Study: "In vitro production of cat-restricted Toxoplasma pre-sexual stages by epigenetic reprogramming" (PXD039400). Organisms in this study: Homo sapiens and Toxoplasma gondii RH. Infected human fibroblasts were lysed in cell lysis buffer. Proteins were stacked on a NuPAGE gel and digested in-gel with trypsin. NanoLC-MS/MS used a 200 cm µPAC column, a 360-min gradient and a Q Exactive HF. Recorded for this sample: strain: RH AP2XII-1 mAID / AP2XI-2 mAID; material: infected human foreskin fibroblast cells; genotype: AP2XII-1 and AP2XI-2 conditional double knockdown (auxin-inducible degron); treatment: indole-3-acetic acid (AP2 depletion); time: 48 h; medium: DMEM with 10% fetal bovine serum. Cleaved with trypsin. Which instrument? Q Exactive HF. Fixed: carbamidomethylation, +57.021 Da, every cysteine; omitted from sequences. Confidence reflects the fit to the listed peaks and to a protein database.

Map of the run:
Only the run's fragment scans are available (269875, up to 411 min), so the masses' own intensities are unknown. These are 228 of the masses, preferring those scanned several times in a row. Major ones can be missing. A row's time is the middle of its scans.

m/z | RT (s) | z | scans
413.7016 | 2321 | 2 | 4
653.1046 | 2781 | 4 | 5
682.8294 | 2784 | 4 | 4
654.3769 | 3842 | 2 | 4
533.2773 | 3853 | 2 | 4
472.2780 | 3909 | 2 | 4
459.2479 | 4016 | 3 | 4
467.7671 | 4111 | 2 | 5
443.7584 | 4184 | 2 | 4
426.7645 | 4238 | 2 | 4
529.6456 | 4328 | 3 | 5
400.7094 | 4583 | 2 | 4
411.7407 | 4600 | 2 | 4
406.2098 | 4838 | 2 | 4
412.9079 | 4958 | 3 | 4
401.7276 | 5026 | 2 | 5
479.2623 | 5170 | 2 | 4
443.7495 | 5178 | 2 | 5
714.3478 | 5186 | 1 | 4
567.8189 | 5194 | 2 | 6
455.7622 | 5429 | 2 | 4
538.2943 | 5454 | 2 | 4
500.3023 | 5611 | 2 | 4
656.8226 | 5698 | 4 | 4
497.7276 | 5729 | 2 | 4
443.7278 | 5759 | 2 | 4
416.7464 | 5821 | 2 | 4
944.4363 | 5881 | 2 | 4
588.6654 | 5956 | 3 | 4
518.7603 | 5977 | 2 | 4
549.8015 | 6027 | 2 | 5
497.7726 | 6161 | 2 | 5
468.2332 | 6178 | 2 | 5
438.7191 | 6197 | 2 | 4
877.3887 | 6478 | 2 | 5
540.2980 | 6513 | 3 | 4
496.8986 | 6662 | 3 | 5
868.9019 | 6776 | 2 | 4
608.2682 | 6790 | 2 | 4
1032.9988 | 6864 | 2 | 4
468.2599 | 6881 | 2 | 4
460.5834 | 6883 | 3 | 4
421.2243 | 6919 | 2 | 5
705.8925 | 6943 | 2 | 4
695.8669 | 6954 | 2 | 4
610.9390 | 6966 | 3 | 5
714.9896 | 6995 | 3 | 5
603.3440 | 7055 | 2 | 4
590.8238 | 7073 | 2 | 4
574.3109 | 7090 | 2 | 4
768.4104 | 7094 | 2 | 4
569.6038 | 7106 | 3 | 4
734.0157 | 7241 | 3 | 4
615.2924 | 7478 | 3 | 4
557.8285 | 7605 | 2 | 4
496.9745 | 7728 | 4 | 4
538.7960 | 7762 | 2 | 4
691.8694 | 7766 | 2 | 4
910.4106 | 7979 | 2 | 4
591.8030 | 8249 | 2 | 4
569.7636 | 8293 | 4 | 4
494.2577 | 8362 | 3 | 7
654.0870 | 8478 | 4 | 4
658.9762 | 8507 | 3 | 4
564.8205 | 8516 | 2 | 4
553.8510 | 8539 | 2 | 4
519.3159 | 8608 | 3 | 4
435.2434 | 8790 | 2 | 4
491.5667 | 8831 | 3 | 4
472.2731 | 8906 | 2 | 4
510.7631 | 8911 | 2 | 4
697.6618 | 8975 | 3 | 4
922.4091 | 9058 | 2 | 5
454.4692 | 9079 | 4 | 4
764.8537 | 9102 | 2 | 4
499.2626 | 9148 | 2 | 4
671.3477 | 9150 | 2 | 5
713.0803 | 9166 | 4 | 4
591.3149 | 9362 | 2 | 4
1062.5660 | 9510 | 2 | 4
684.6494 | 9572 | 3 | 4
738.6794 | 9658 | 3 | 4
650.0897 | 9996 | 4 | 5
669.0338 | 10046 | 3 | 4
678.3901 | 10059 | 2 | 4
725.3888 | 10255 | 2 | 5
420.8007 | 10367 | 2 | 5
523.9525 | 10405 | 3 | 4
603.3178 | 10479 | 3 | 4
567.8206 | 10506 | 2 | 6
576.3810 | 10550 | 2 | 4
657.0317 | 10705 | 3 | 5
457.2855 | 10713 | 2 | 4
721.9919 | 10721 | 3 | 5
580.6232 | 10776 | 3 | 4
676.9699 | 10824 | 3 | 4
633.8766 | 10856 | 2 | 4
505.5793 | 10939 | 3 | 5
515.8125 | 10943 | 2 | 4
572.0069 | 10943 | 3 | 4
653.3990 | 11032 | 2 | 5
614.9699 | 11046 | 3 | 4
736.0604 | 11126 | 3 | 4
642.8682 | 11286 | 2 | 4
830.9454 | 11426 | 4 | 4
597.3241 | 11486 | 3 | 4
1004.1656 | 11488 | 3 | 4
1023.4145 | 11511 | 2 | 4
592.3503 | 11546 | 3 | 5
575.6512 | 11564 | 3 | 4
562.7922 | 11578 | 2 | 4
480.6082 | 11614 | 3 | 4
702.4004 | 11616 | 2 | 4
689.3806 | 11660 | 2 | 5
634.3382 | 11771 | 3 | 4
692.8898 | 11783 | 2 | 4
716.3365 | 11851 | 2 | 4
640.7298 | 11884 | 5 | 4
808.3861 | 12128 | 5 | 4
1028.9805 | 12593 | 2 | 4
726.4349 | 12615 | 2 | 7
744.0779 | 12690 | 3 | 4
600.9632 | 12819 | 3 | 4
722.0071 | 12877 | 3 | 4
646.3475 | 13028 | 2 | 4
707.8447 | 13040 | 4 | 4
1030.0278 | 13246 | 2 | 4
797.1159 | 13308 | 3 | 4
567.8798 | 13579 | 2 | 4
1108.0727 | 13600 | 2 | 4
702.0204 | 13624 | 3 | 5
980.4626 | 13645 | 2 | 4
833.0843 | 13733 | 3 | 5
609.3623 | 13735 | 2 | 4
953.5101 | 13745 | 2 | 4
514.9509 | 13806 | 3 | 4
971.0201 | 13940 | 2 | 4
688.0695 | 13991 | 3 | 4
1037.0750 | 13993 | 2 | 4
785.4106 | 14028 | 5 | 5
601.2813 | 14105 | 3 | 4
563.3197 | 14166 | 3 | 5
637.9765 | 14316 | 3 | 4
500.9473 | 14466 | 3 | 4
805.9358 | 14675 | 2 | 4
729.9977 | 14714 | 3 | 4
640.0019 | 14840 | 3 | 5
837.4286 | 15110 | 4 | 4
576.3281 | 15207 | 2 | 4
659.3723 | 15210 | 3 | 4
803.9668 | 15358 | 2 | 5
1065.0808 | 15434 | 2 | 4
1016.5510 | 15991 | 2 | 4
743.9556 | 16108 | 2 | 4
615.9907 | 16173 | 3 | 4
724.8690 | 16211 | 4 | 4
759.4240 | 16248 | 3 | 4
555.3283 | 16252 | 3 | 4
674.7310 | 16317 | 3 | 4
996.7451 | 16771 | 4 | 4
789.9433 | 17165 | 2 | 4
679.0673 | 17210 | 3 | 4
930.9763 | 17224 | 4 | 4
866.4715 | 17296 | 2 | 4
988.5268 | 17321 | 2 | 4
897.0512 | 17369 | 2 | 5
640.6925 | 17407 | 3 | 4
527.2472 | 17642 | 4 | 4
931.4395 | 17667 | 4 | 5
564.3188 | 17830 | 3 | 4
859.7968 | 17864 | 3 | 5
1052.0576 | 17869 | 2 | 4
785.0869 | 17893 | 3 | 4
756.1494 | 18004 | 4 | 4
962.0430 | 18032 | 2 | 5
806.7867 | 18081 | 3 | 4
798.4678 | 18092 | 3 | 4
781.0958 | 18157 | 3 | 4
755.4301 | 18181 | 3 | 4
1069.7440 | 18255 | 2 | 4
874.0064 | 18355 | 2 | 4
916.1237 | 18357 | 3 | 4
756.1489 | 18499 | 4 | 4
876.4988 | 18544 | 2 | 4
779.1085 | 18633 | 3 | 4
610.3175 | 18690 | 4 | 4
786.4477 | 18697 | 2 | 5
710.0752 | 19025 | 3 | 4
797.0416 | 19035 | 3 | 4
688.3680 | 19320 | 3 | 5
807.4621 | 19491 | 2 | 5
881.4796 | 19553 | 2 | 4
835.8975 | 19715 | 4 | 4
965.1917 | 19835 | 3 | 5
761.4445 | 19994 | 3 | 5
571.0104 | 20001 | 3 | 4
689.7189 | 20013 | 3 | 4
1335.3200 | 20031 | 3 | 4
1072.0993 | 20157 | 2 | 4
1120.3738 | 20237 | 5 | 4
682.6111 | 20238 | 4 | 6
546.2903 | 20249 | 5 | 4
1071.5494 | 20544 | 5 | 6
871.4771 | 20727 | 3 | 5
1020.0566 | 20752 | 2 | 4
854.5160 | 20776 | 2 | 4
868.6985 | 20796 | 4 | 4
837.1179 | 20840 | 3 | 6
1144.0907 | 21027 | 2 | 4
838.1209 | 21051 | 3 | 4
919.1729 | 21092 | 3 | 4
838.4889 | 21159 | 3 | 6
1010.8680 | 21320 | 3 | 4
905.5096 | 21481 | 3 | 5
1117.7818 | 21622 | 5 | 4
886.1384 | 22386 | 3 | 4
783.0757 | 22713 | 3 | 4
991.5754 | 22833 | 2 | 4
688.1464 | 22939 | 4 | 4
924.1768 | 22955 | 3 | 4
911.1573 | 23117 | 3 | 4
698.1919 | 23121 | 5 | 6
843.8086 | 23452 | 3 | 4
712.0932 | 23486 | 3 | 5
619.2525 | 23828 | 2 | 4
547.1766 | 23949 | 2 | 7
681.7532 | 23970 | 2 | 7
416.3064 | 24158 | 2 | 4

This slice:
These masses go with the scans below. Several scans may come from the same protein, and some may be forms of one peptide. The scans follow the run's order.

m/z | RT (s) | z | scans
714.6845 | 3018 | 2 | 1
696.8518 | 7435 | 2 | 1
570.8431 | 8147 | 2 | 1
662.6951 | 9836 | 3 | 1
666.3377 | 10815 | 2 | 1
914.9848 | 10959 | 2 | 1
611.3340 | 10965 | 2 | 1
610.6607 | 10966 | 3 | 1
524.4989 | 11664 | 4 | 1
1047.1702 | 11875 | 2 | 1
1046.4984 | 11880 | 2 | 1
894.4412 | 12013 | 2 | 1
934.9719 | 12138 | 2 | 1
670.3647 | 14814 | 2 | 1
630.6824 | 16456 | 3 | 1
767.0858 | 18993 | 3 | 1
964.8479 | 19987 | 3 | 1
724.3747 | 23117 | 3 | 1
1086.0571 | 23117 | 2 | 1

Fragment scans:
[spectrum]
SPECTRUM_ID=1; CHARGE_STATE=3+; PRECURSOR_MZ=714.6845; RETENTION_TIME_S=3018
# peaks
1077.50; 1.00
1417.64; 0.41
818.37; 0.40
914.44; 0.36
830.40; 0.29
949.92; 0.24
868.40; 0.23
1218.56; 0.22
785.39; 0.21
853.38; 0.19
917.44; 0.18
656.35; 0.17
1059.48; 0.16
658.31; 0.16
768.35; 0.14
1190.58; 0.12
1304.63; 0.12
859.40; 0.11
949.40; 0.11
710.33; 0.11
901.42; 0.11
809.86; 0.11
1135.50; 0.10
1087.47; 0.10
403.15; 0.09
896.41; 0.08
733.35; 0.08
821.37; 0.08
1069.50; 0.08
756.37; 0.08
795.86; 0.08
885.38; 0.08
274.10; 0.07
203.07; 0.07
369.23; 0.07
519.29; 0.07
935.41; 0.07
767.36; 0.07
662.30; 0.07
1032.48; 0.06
Plausible peptides:
#1 LEPGAAGKPNASMSPAAESEAR as its M+1 isotope 0.90
Peaks accounted for: 1417.64: y14, 830.40: y8, 917.44: y9, 901.42: y19(2+), 1135.50: y11, 733.35: y7, 767.36: b17-17(2+), 662.30: y6

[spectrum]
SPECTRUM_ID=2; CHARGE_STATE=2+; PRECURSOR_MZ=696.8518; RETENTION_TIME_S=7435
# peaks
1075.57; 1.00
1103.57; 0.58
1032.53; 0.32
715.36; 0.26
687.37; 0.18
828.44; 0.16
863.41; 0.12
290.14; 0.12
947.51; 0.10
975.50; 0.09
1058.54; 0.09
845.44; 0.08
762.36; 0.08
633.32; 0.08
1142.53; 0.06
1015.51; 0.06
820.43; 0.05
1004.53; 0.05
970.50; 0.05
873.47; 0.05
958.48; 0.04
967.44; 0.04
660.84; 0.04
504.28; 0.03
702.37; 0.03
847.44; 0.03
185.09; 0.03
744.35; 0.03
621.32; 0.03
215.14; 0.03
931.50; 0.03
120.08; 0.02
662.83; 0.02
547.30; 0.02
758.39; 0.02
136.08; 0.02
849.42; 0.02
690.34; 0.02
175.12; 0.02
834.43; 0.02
Plausible peptides:
#1 RLVACDIFGAPSS 0.90
Peaks accounted for: 1075.57: a10, 1103.57: b10, 1032.53: b9, 715.36: b6, 828.44: b7, 290.14: y3, 1015.51: b9-17, 958.48: b8-17, 185.09: internal PS, 120.08: F immonium

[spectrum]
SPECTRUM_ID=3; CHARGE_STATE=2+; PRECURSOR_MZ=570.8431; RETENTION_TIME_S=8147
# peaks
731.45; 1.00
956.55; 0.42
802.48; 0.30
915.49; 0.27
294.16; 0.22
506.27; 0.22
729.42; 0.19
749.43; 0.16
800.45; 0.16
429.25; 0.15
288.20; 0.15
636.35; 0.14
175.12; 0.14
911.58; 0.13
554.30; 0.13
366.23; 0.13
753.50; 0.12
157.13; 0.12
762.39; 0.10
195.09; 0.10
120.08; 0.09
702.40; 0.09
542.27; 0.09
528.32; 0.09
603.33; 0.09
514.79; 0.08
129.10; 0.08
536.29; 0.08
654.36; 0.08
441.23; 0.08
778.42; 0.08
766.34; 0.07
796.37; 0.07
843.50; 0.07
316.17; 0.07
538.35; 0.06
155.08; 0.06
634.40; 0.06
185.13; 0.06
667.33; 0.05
Plausible peptides:
#1 ALGPAPAFLVGK 0.90
Peaks accounted for: 731.45: y7, 956.55: y10, 802.48: y8, 429.25: internal PAFL, 366.23: y7(2+), 157.13: a2, 120.08: F immonium, 528.32: internal PAFLV, 129.10: y1-18, 316.17: internal PAF, 634.40: y6, 185.13: b2

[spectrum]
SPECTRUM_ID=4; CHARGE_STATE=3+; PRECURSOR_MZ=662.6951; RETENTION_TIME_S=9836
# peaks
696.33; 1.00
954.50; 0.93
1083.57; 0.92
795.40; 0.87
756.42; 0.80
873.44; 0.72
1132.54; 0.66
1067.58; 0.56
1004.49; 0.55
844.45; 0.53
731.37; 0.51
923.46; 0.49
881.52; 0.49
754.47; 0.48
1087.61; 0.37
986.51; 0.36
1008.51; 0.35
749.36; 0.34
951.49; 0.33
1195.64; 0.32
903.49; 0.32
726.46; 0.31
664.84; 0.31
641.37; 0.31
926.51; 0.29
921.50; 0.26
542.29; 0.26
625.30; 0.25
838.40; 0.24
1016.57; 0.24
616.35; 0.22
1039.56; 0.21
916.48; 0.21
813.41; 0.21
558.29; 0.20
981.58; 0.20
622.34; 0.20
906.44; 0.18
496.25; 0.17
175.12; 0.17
Plausible peptides:
#1 RLGQVSIVGACLDQVVDR as its M+1 isotope 0.90
Peaks accounted for: 1132.54: y10, 1004.49: y8, 844.45: y7, 731.37: y6, 754.47: b7, 726.46: a7, 641.37: b6, 616.35: y5, 981.58: b10, 175.12: y1

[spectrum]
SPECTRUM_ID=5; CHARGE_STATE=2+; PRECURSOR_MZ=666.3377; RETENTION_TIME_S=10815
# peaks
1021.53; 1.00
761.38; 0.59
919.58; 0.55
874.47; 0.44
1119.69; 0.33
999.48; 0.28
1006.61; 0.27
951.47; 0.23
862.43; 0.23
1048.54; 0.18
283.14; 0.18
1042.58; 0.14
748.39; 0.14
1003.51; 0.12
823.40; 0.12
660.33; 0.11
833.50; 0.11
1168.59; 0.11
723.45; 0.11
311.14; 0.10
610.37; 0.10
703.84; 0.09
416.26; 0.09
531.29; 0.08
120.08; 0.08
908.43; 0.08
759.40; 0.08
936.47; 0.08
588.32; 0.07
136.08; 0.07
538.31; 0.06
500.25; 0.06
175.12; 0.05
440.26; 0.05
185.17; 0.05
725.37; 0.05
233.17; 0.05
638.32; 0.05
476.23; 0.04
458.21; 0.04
Plausible peptides:
#1 YFFLTEDLQR 0.99
Peaks accounted for: 1021.53: y8, 761.38: y6, 874.47: y7, 283.14: a2, 1003.51: y8-18, 660.33: y5, 311.14: b2, 416.26: y3, 531.29: y4, 120.08: F immonium, 136.08: Y immonium, 175.12: y1

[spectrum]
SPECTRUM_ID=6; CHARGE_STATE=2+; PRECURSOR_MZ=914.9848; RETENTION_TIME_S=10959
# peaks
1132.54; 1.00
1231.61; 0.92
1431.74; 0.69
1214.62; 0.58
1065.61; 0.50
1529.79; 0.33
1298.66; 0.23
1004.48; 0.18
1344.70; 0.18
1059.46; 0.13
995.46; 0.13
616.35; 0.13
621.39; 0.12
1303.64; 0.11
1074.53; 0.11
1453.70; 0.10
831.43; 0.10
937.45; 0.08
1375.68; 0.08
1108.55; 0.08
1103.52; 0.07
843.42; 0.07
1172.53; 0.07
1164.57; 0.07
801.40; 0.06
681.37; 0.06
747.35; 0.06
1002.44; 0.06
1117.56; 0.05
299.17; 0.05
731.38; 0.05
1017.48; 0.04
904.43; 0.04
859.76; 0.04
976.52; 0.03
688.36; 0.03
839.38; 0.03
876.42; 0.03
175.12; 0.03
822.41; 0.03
Plausible peptides:
#1 LGQVSIVGACLDQVVDR 0.99
Peaks accounted for: 1132.54: y10, 1231.61: y11, 1431.74: y13, 1004.48: y8, 1344.70: y12, 616.35: y5, 299.17: b3, 731.38: y6, 175.12: y1

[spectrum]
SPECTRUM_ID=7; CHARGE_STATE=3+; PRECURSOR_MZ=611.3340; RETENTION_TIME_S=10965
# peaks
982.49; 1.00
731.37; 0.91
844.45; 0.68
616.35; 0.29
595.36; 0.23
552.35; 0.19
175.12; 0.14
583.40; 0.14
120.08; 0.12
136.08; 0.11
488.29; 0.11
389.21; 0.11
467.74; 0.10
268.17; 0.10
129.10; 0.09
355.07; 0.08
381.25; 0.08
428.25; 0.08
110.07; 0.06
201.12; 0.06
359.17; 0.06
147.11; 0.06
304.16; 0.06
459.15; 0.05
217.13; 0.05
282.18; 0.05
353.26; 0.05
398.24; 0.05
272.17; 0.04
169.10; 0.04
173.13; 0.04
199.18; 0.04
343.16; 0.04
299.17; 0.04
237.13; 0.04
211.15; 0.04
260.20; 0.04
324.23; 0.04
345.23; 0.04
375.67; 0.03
Plausible peptides:
#1 LGQVSIVGACLDQVVDR as its M+3 isotope 0.90
Peaks accounted for: 731.37: y6, 844.45: y7, 616.35: y5, 175.12: y1, 488.29: y4, 389.21: y3, 428.25: internal QVSI, 201.12: internal SI, 398.24: b4, 173.13: internal SI-28, 343.16: internal DQV, 299.17: b3

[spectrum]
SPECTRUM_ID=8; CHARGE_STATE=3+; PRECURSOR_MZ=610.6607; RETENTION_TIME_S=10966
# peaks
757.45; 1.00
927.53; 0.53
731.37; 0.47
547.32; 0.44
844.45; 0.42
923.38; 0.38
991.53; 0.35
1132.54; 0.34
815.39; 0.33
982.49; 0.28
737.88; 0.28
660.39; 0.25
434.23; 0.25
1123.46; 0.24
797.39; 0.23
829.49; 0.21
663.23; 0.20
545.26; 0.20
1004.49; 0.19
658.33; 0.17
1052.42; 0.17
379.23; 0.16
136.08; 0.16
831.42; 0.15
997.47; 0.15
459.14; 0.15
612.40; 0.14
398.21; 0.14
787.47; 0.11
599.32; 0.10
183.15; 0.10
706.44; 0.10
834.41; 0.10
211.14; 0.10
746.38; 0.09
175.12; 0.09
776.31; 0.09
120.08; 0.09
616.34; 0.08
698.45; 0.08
Plausible peptides:
#1 LGQVSIVGACLDQVVDR as its M+1 isotope 0.90
Peaks accounted for: 731.37: y6, 844.45: y7, 1132.54: y10, 1004.49: y8, 599.32: y5-17, 175.12: y1, 616.34: y5

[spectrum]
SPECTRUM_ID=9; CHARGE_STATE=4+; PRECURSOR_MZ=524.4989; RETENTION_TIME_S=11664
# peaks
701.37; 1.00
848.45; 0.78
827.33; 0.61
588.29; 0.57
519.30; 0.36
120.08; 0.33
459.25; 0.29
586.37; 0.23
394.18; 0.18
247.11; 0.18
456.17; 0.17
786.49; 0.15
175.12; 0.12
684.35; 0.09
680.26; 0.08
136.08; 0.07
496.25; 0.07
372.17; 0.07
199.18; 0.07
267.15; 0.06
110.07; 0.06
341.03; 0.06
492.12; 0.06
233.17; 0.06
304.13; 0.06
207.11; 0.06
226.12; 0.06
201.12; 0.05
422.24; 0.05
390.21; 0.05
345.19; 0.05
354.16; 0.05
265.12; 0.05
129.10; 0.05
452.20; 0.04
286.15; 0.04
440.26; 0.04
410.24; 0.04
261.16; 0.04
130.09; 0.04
Plausible peptides:
#1 FSHPGGEDVSSFFLEFHR 0.90
Peaks accounted for: 701.37: y5, 848.45: y6, 827.33: b8, 588.29: y4, 120.08: F immonium, 459.25: y3, 456.17: internal PGGED, 175.12: y1, 684.35: y5-17, 372.17: b3, 110.07: H immonium, 233.17: internal FL-28, 207.11: a2, 354.16: b3-18, 261.16: internal FL

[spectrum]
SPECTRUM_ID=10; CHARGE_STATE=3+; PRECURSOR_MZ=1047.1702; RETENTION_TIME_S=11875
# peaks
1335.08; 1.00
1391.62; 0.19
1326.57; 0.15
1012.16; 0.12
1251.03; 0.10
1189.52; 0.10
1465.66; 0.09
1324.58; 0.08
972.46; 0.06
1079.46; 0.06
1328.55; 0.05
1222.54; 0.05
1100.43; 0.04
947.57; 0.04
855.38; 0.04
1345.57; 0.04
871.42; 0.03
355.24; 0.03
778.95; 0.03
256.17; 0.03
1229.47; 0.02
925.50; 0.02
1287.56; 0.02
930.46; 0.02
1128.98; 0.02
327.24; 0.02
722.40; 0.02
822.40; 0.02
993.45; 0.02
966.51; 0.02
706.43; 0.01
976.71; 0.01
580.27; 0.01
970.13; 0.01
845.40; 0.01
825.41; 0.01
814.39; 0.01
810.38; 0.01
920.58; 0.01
Plausible peptides:
#1 LAAVLPAGSTVTACDRNDVENCIEEFER as its M+3 isotope 0.90
Peaks accounted for: 1335.08: y23(2+), 1391.62: y24(2+), 1326.57: y23-17(2+), 1251.03: y21(2+), 1324.58: y10, 1222.54: y20(2+), 855.38: y13(2+), 355.24: b4, 256.17: b3, 327.24: a4, 822.40: y6, 580.27: y4

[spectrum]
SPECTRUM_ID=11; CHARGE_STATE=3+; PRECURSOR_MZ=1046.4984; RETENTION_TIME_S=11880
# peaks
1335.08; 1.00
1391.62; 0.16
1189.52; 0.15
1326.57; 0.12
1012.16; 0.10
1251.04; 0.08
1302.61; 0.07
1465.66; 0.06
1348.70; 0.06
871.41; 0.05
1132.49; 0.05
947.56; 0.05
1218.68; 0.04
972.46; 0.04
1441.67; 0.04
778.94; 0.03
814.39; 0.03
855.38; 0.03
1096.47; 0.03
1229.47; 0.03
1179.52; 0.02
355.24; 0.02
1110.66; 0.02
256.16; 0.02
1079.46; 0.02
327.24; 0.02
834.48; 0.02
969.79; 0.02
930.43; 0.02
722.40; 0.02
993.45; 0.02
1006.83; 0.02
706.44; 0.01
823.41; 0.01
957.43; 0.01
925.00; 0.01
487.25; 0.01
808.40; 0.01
Plausible peptides:
#1 LAAVLPAGSTVTACDRNDVENCIEEFER as its M+1 isotope 0.60
#2 anything else 0.40
Peaks accounted for: 1335.08: y23(2+), 1391.62: y24(2+), 1326.57: y23-17(2+), 1251.04: y21(2+), 855.38: y13(2+), 1096.47: y8, 355.24: b4, 256.16: b3, 327.24: a4

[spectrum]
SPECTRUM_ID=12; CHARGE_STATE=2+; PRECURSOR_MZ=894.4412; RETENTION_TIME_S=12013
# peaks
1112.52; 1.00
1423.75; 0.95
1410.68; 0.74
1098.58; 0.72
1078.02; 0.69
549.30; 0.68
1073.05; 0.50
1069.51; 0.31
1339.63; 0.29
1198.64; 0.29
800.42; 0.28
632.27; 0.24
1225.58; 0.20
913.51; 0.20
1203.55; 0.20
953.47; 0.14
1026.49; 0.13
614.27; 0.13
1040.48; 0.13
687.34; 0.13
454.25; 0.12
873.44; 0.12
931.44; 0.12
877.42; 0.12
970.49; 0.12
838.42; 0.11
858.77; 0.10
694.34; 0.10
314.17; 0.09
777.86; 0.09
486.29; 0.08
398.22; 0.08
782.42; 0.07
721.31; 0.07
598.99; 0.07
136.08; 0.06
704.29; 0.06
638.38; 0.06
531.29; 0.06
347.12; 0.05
Plausible peptides:
#1 TM[Oxidation]DPEVNAILSVYYR as its M+1 isotope 0.85
#2 anything else 0.15
Peaks accounted for: 1423.75: y12, 1098.58: y9, 800.42: y6, 913.51: y7, 687.34: y5, 782.42: y6-18, 136.08: Y immonium

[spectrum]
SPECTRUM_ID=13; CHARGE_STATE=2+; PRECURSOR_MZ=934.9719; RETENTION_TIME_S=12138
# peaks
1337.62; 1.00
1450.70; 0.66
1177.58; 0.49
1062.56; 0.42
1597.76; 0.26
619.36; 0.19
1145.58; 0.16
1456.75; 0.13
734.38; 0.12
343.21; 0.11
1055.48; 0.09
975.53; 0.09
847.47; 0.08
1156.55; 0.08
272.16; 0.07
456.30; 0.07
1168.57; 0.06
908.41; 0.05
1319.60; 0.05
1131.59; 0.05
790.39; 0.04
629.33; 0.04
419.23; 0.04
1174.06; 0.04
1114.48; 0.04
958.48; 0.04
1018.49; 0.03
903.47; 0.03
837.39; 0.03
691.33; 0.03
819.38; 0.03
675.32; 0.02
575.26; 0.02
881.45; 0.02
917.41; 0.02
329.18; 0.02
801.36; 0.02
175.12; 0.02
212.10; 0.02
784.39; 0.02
Plausible peptides:
#1 SALFLCDSQLDYLPAR 0.90
Peaks accounted for: 1337.62: y11, 1450.70: y12, 1177.58: y10, 1062.56: y9, 1597.76: y13, 619.36: y5, 734.38: y6, 343.21: y3, 975.53: y8, 847.47: y7, 272.16: b3, 456.30: y4, 1319.60: y11-18, 790.39: y13-18(2+), 419.23: b4, 175.12: y1

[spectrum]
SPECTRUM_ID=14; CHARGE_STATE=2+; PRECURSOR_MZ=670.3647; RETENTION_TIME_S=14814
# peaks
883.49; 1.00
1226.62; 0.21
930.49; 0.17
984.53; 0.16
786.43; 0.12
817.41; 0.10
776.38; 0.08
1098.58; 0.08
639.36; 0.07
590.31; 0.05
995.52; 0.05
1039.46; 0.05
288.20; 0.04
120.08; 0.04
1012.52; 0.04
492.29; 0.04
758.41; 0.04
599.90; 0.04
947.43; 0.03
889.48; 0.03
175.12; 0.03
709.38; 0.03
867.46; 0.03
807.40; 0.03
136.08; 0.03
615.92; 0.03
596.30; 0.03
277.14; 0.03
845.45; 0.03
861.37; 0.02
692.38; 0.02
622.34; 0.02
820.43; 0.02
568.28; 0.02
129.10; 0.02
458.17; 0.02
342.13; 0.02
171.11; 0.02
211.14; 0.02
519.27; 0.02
Plausible peptides:
#1 IGANTPFFGFLR 0.99
Peaks accounted for: 883.49: y7, 1226.62: y11, 984.53: y8, 786.43: y6, 1098.58: y9, 639.36: y5, 288.20: y2, 120.08: F immonium, 492.29: y4, 175.12: y1, 709.38: internal PFFGFL, 622.34: y5-17, 171.11: b2

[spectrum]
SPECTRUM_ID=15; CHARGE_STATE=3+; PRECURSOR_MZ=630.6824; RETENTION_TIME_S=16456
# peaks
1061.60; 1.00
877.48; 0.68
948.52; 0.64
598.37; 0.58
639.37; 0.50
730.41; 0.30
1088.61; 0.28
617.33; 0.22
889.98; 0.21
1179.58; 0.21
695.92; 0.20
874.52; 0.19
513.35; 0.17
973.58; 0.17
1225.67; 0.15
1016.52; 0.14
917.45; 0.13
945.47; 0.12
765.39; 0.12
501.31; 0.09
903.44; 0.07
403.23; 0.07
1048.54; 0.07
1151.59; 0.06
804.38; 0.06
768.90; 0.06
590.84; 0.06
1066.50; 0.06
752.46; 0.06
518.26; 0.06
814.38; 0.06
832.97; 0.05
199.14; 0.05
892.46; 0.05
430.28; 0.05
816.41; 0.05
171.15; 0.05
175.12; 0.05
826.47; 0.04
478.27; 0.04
Plausible peptides:
#1 ISLGFFHDVYIPAAALR 0.99
Peaks accounted for: 598.37: y6, 1088.61: y10, 1179.58: b10, 874.52: y8, 973.58: y9, 1225.67: y11, 1016.52: b9, 917.45: b8, 501.31: y5, 1151.59: a10, 430.28: y4, 175.12: y1
Likely interfering peptide: VVLAFLVDLDR (2+), giving 199.14: b2, 403.23: y3, 518.26: y4, 617.33: y5, 730.41: y6, 877.48: y7, 948.52: y8, 1061.60: y9

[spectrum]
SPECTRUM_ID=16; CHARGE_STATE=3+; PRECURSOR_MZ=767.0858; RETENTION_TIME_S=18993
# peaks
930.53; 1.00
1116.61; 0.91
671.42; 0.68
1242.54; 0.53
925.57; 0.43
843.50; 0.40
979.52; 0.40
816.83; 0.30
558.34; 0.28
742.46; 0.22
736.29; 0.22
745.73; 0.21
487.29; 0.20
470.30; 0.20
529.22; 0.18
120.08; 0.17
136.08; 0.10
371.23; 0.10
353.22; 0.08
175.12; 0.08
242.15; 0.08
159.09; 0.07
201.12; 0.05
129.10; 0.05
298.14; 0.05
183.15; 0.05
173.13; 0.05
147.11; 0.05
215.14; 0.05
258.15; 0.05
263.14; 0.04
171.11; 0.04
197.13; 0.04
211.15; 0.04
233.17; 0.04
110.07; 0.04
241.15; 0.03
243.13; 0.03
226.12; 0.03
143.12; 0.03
Plausible peptides:
#1 VSLGLIPSSEQAWSTALAVVNR as its M+1 isotope 0.70
#2 VSLGLIPSSEQ[Deamidated]AWSTALAVVNR 0.20
Either deamidation, or the instrument picked a heavier isotope.
Fragments explained for the first candidate: 930.53: y9, 1116.61: y10, 671.42: y6, 843.50: y8, 558.34: y5, 742.46: y7, 487.29: y4, 470.30: b5, 529.22: internal PSSEQ, 371.23: internal SLGL, 175.12: y1, 159.09: W immonium, 201.12: internal SL, 183.15: internal IP-28, 173.13: internal SL-28, 171.11: internal LG, 211.15: internal IP, 143.12: internal LG-28

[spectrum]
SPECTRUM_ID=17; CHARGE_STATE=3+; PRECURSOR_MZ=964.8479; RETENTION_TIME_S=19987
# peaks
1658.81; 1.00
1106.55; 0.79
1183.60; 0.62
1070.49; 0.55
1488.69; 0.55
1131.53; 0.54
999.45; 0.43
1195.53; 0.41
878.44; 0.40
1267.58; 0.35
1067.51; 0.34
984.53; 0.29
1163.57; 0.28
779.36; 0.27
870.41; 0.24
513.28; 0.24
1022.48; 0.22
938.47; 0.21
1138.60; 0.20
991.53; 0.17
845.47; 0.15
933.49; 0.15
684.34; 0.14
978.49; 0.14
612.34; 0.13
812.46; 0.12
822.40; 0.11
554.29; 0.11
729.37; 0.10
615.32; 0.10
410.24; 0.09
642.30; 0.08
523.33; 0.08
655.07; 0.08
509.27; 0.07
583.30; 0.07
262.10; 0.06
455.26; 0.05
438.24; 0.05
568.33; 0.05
Plausible peptides:
#1 LGNAVLLPAGSLQGLSAFLAEGETHVDGR 0.90
Peaks accounted for: 1658.81: y16, 1106.55: y22(2+), 1070.49: y10, 1488.69: y14, 999.45: y9, 870.41: y8, 684.34: y6, 554.29: internal PAGSLQ, 583.30: y5, 455.26: b5, 438.24: b5-17

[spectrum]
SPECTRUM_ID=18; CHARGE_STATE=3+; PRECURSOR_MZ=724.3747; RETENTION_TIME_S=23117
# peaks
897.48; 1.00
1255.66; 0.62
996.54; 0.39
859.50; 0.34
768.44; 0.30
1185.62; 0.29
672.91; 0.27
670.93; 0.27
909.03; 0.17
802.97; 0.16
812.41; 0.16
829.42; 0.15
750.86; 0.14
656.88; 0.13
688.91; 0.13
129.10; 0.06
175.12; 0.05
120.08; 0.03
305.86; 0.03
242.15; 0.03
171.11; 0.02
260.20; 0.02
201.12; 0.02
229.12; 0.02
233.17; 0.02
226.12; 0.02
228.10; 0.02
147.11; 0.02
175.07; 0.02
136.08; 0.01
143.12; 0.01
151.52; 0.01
Plausible peptides:
#1 SSAGSDAVAAVASTVESFVFLR 0.90
Peaks accounted for: 897.48: y7, 1255.66: y11, 996.54: y8, 768.44: y6, 175.12: y1, 120.08: F immonium, 242.15: internal AVA, 171.11: internal AV, 201.12: internal TV, 228.10: b3-18, 175.07: b2, 143.12: internal AV-28

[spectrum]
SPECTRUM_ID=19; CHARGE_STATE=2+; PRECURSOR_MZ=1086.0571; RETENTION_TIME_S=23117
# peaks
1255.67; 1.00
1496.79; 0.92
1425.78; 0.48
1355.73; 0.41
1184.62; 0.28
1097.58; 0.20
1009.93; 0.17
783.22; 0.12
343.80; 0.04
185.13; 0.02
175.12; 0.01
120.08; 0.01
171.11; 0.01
Plausible peptides:
#1 SSAGSDAVAAVASTVESFVFLR 0.90
Peaks accounted for: 1255.67: y11, 1496.79: y14, 1425.78: y13, 1184.62: y10, 1097.58: y9, 175.12: y1, 120.08: F immonium

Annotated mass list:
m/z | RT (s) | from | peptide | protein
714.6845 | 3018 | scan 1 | LEPGAAGKPNASMSPAAESEAR as its M+1 isotope | tRNA(Phe) 7-[(3-amino-3-carboxypropyl)-4-demethylwyosine(37)-N(4)]-methyltransferase (A0A0F7V7N9)
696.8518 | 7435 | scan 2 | RLVACDIFGAPSS | CDP-diacylglycerol--inositol 3-phosphatidyltransferase (A0A0F7UUA3)
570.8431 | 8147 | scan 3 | ALGPAPAFLVGK | tRNA(Phe) 7-[(3-amino-3-carboxypropyl)-4-demethylwyosine(37)-N(4)]-methyltransferase (A0A0F7V7N9)
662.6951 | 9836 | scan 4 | RLGQVSIVGACLDQVVDR as its M+1 isotope | CDP-diacylglycerol--inositol 3-phosphatidyltransferase (A0A0F7UUA3)
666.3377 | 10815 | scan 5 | YFFLTEDLQR | Uncharacterized protein (V4ZPL9)
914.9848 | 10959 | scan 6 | LGQVSIVGACLDQVVDR | CDP-diacylglycerol--inositol 3-phosphatidyltransferase (A0A0F7UUA3)
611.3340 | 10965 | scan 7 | LGQVSIVGACLDQVVDR as its M+3 isotope | CDP-diacylglycerol--inositol 3-phosphatidyltransferase (A0A0F7UUA3)
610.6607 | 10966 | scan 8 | LGQVSIVGACLDQVVDR as its M+1 isotope | CDP-diacylglycerol--inositol 3-phosphatidyltransferase (A0A0F7UUA3)
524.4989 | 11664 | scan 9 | FSHPGGEDVSSFFLEFHR | Uncharacterized protein (V4ZPL9)
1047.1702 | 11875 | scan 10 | LAAVLPAGSTVTACDRNDVENCIEEFER as its M+3 isotope | Uncharacterized protein (V4ZPL9)
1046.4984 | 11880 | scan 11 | LAAVLPAGSTVTACDRNDVENCIEEFER as its M+1 isotope (uncertain) | Uncharacterized protein (V4ZPL9), if the peptide is right
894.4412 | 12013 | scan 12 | TM[Oxidation]DPEVNAILSVYYR as its M+1 isotope | CDP-diacylglycerol--inositol 3-phosphatidyltransferase (A0A0F7UUA3)
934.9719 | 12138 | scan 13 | SALFLCDSQLDYLPAR | Uncharacterized protein (V4ZPL9)
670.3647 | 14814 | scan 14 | IGANTPFFGFLR | Uncharacterized protein (V4ZPL9)
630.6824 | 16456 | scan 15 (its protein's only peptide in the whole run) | ISLGFFHDVYIPAAALR | RNA polymerase Rpb7, N-terminal domain-containing protein (V4ZP59) (rests on one peptide)
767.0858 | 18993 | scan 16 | VSLGLIPSSEQAWSTALAVVNR as its M+1 isotope (uncertain) | tRNA(Phe) 7-[(3-amino-3-carboxypropyl)-4-demethylwyosine(37)-N(4)]-methyltransferase (A0A0F7V7N9)
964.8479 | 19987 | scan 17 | LGNAVLLPAGSLQGLSAFLAEGETHVDGR | tRNA(Phe) 7-[(3-amino-3-carboxypropyl)-4-demethylwyosine(37)-N(4)]-methyltransferase (A0A0F7V7N9)
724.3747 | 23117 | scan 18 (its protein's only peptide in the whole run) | SSAGSDAVAAVASTVESFVFLR | Vacuolar sorting 9 (VPS9 domain ) protein (B9QPL5) (rests on one peptide)
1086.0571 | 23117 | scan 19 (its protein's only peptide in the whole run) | SSAGSDAVAAVASTVESFVFLR | Vacuolar sorting 9 (VPS9 domain ) protein (B9QPL5) (rests on one peptide)

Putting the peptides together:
- Scans 1, 3, 16 and 17: 4 peptides of tRNA(Phe) 7-[(3-amino-3-carboxypropyl)-4-demethylwyosine(37)-N(4)]-methyltransferase (BN1205_062630, A0A0F7V7N9, Toxoplasma gondii). These scans cover residues 908-929, 1140-1168, 1338-1349 and 1353-1374 of its 1521 residues.
- Scans 2, 4, 6, 7, 8 and 12: 4 peptides of CDP-diacylglycerol--inositol 3-phosphatidyltransferase (BN1205_040580, A0A0F7UUA3, Toxoplasma gondii). These scans cover residues 100-117, 166-180 and 246-258 of its 258 residues.
- Scans 5, 9, 10, 13 and 14: 5 peptides of Uncharacterized protein (TGVEG_229740, V4ZPL9, Toxoplasma gondii). These scans cover residues 284-321, 419-434, 470-487 and 507-518 of its 547 residues. Scan 11 may belong here too.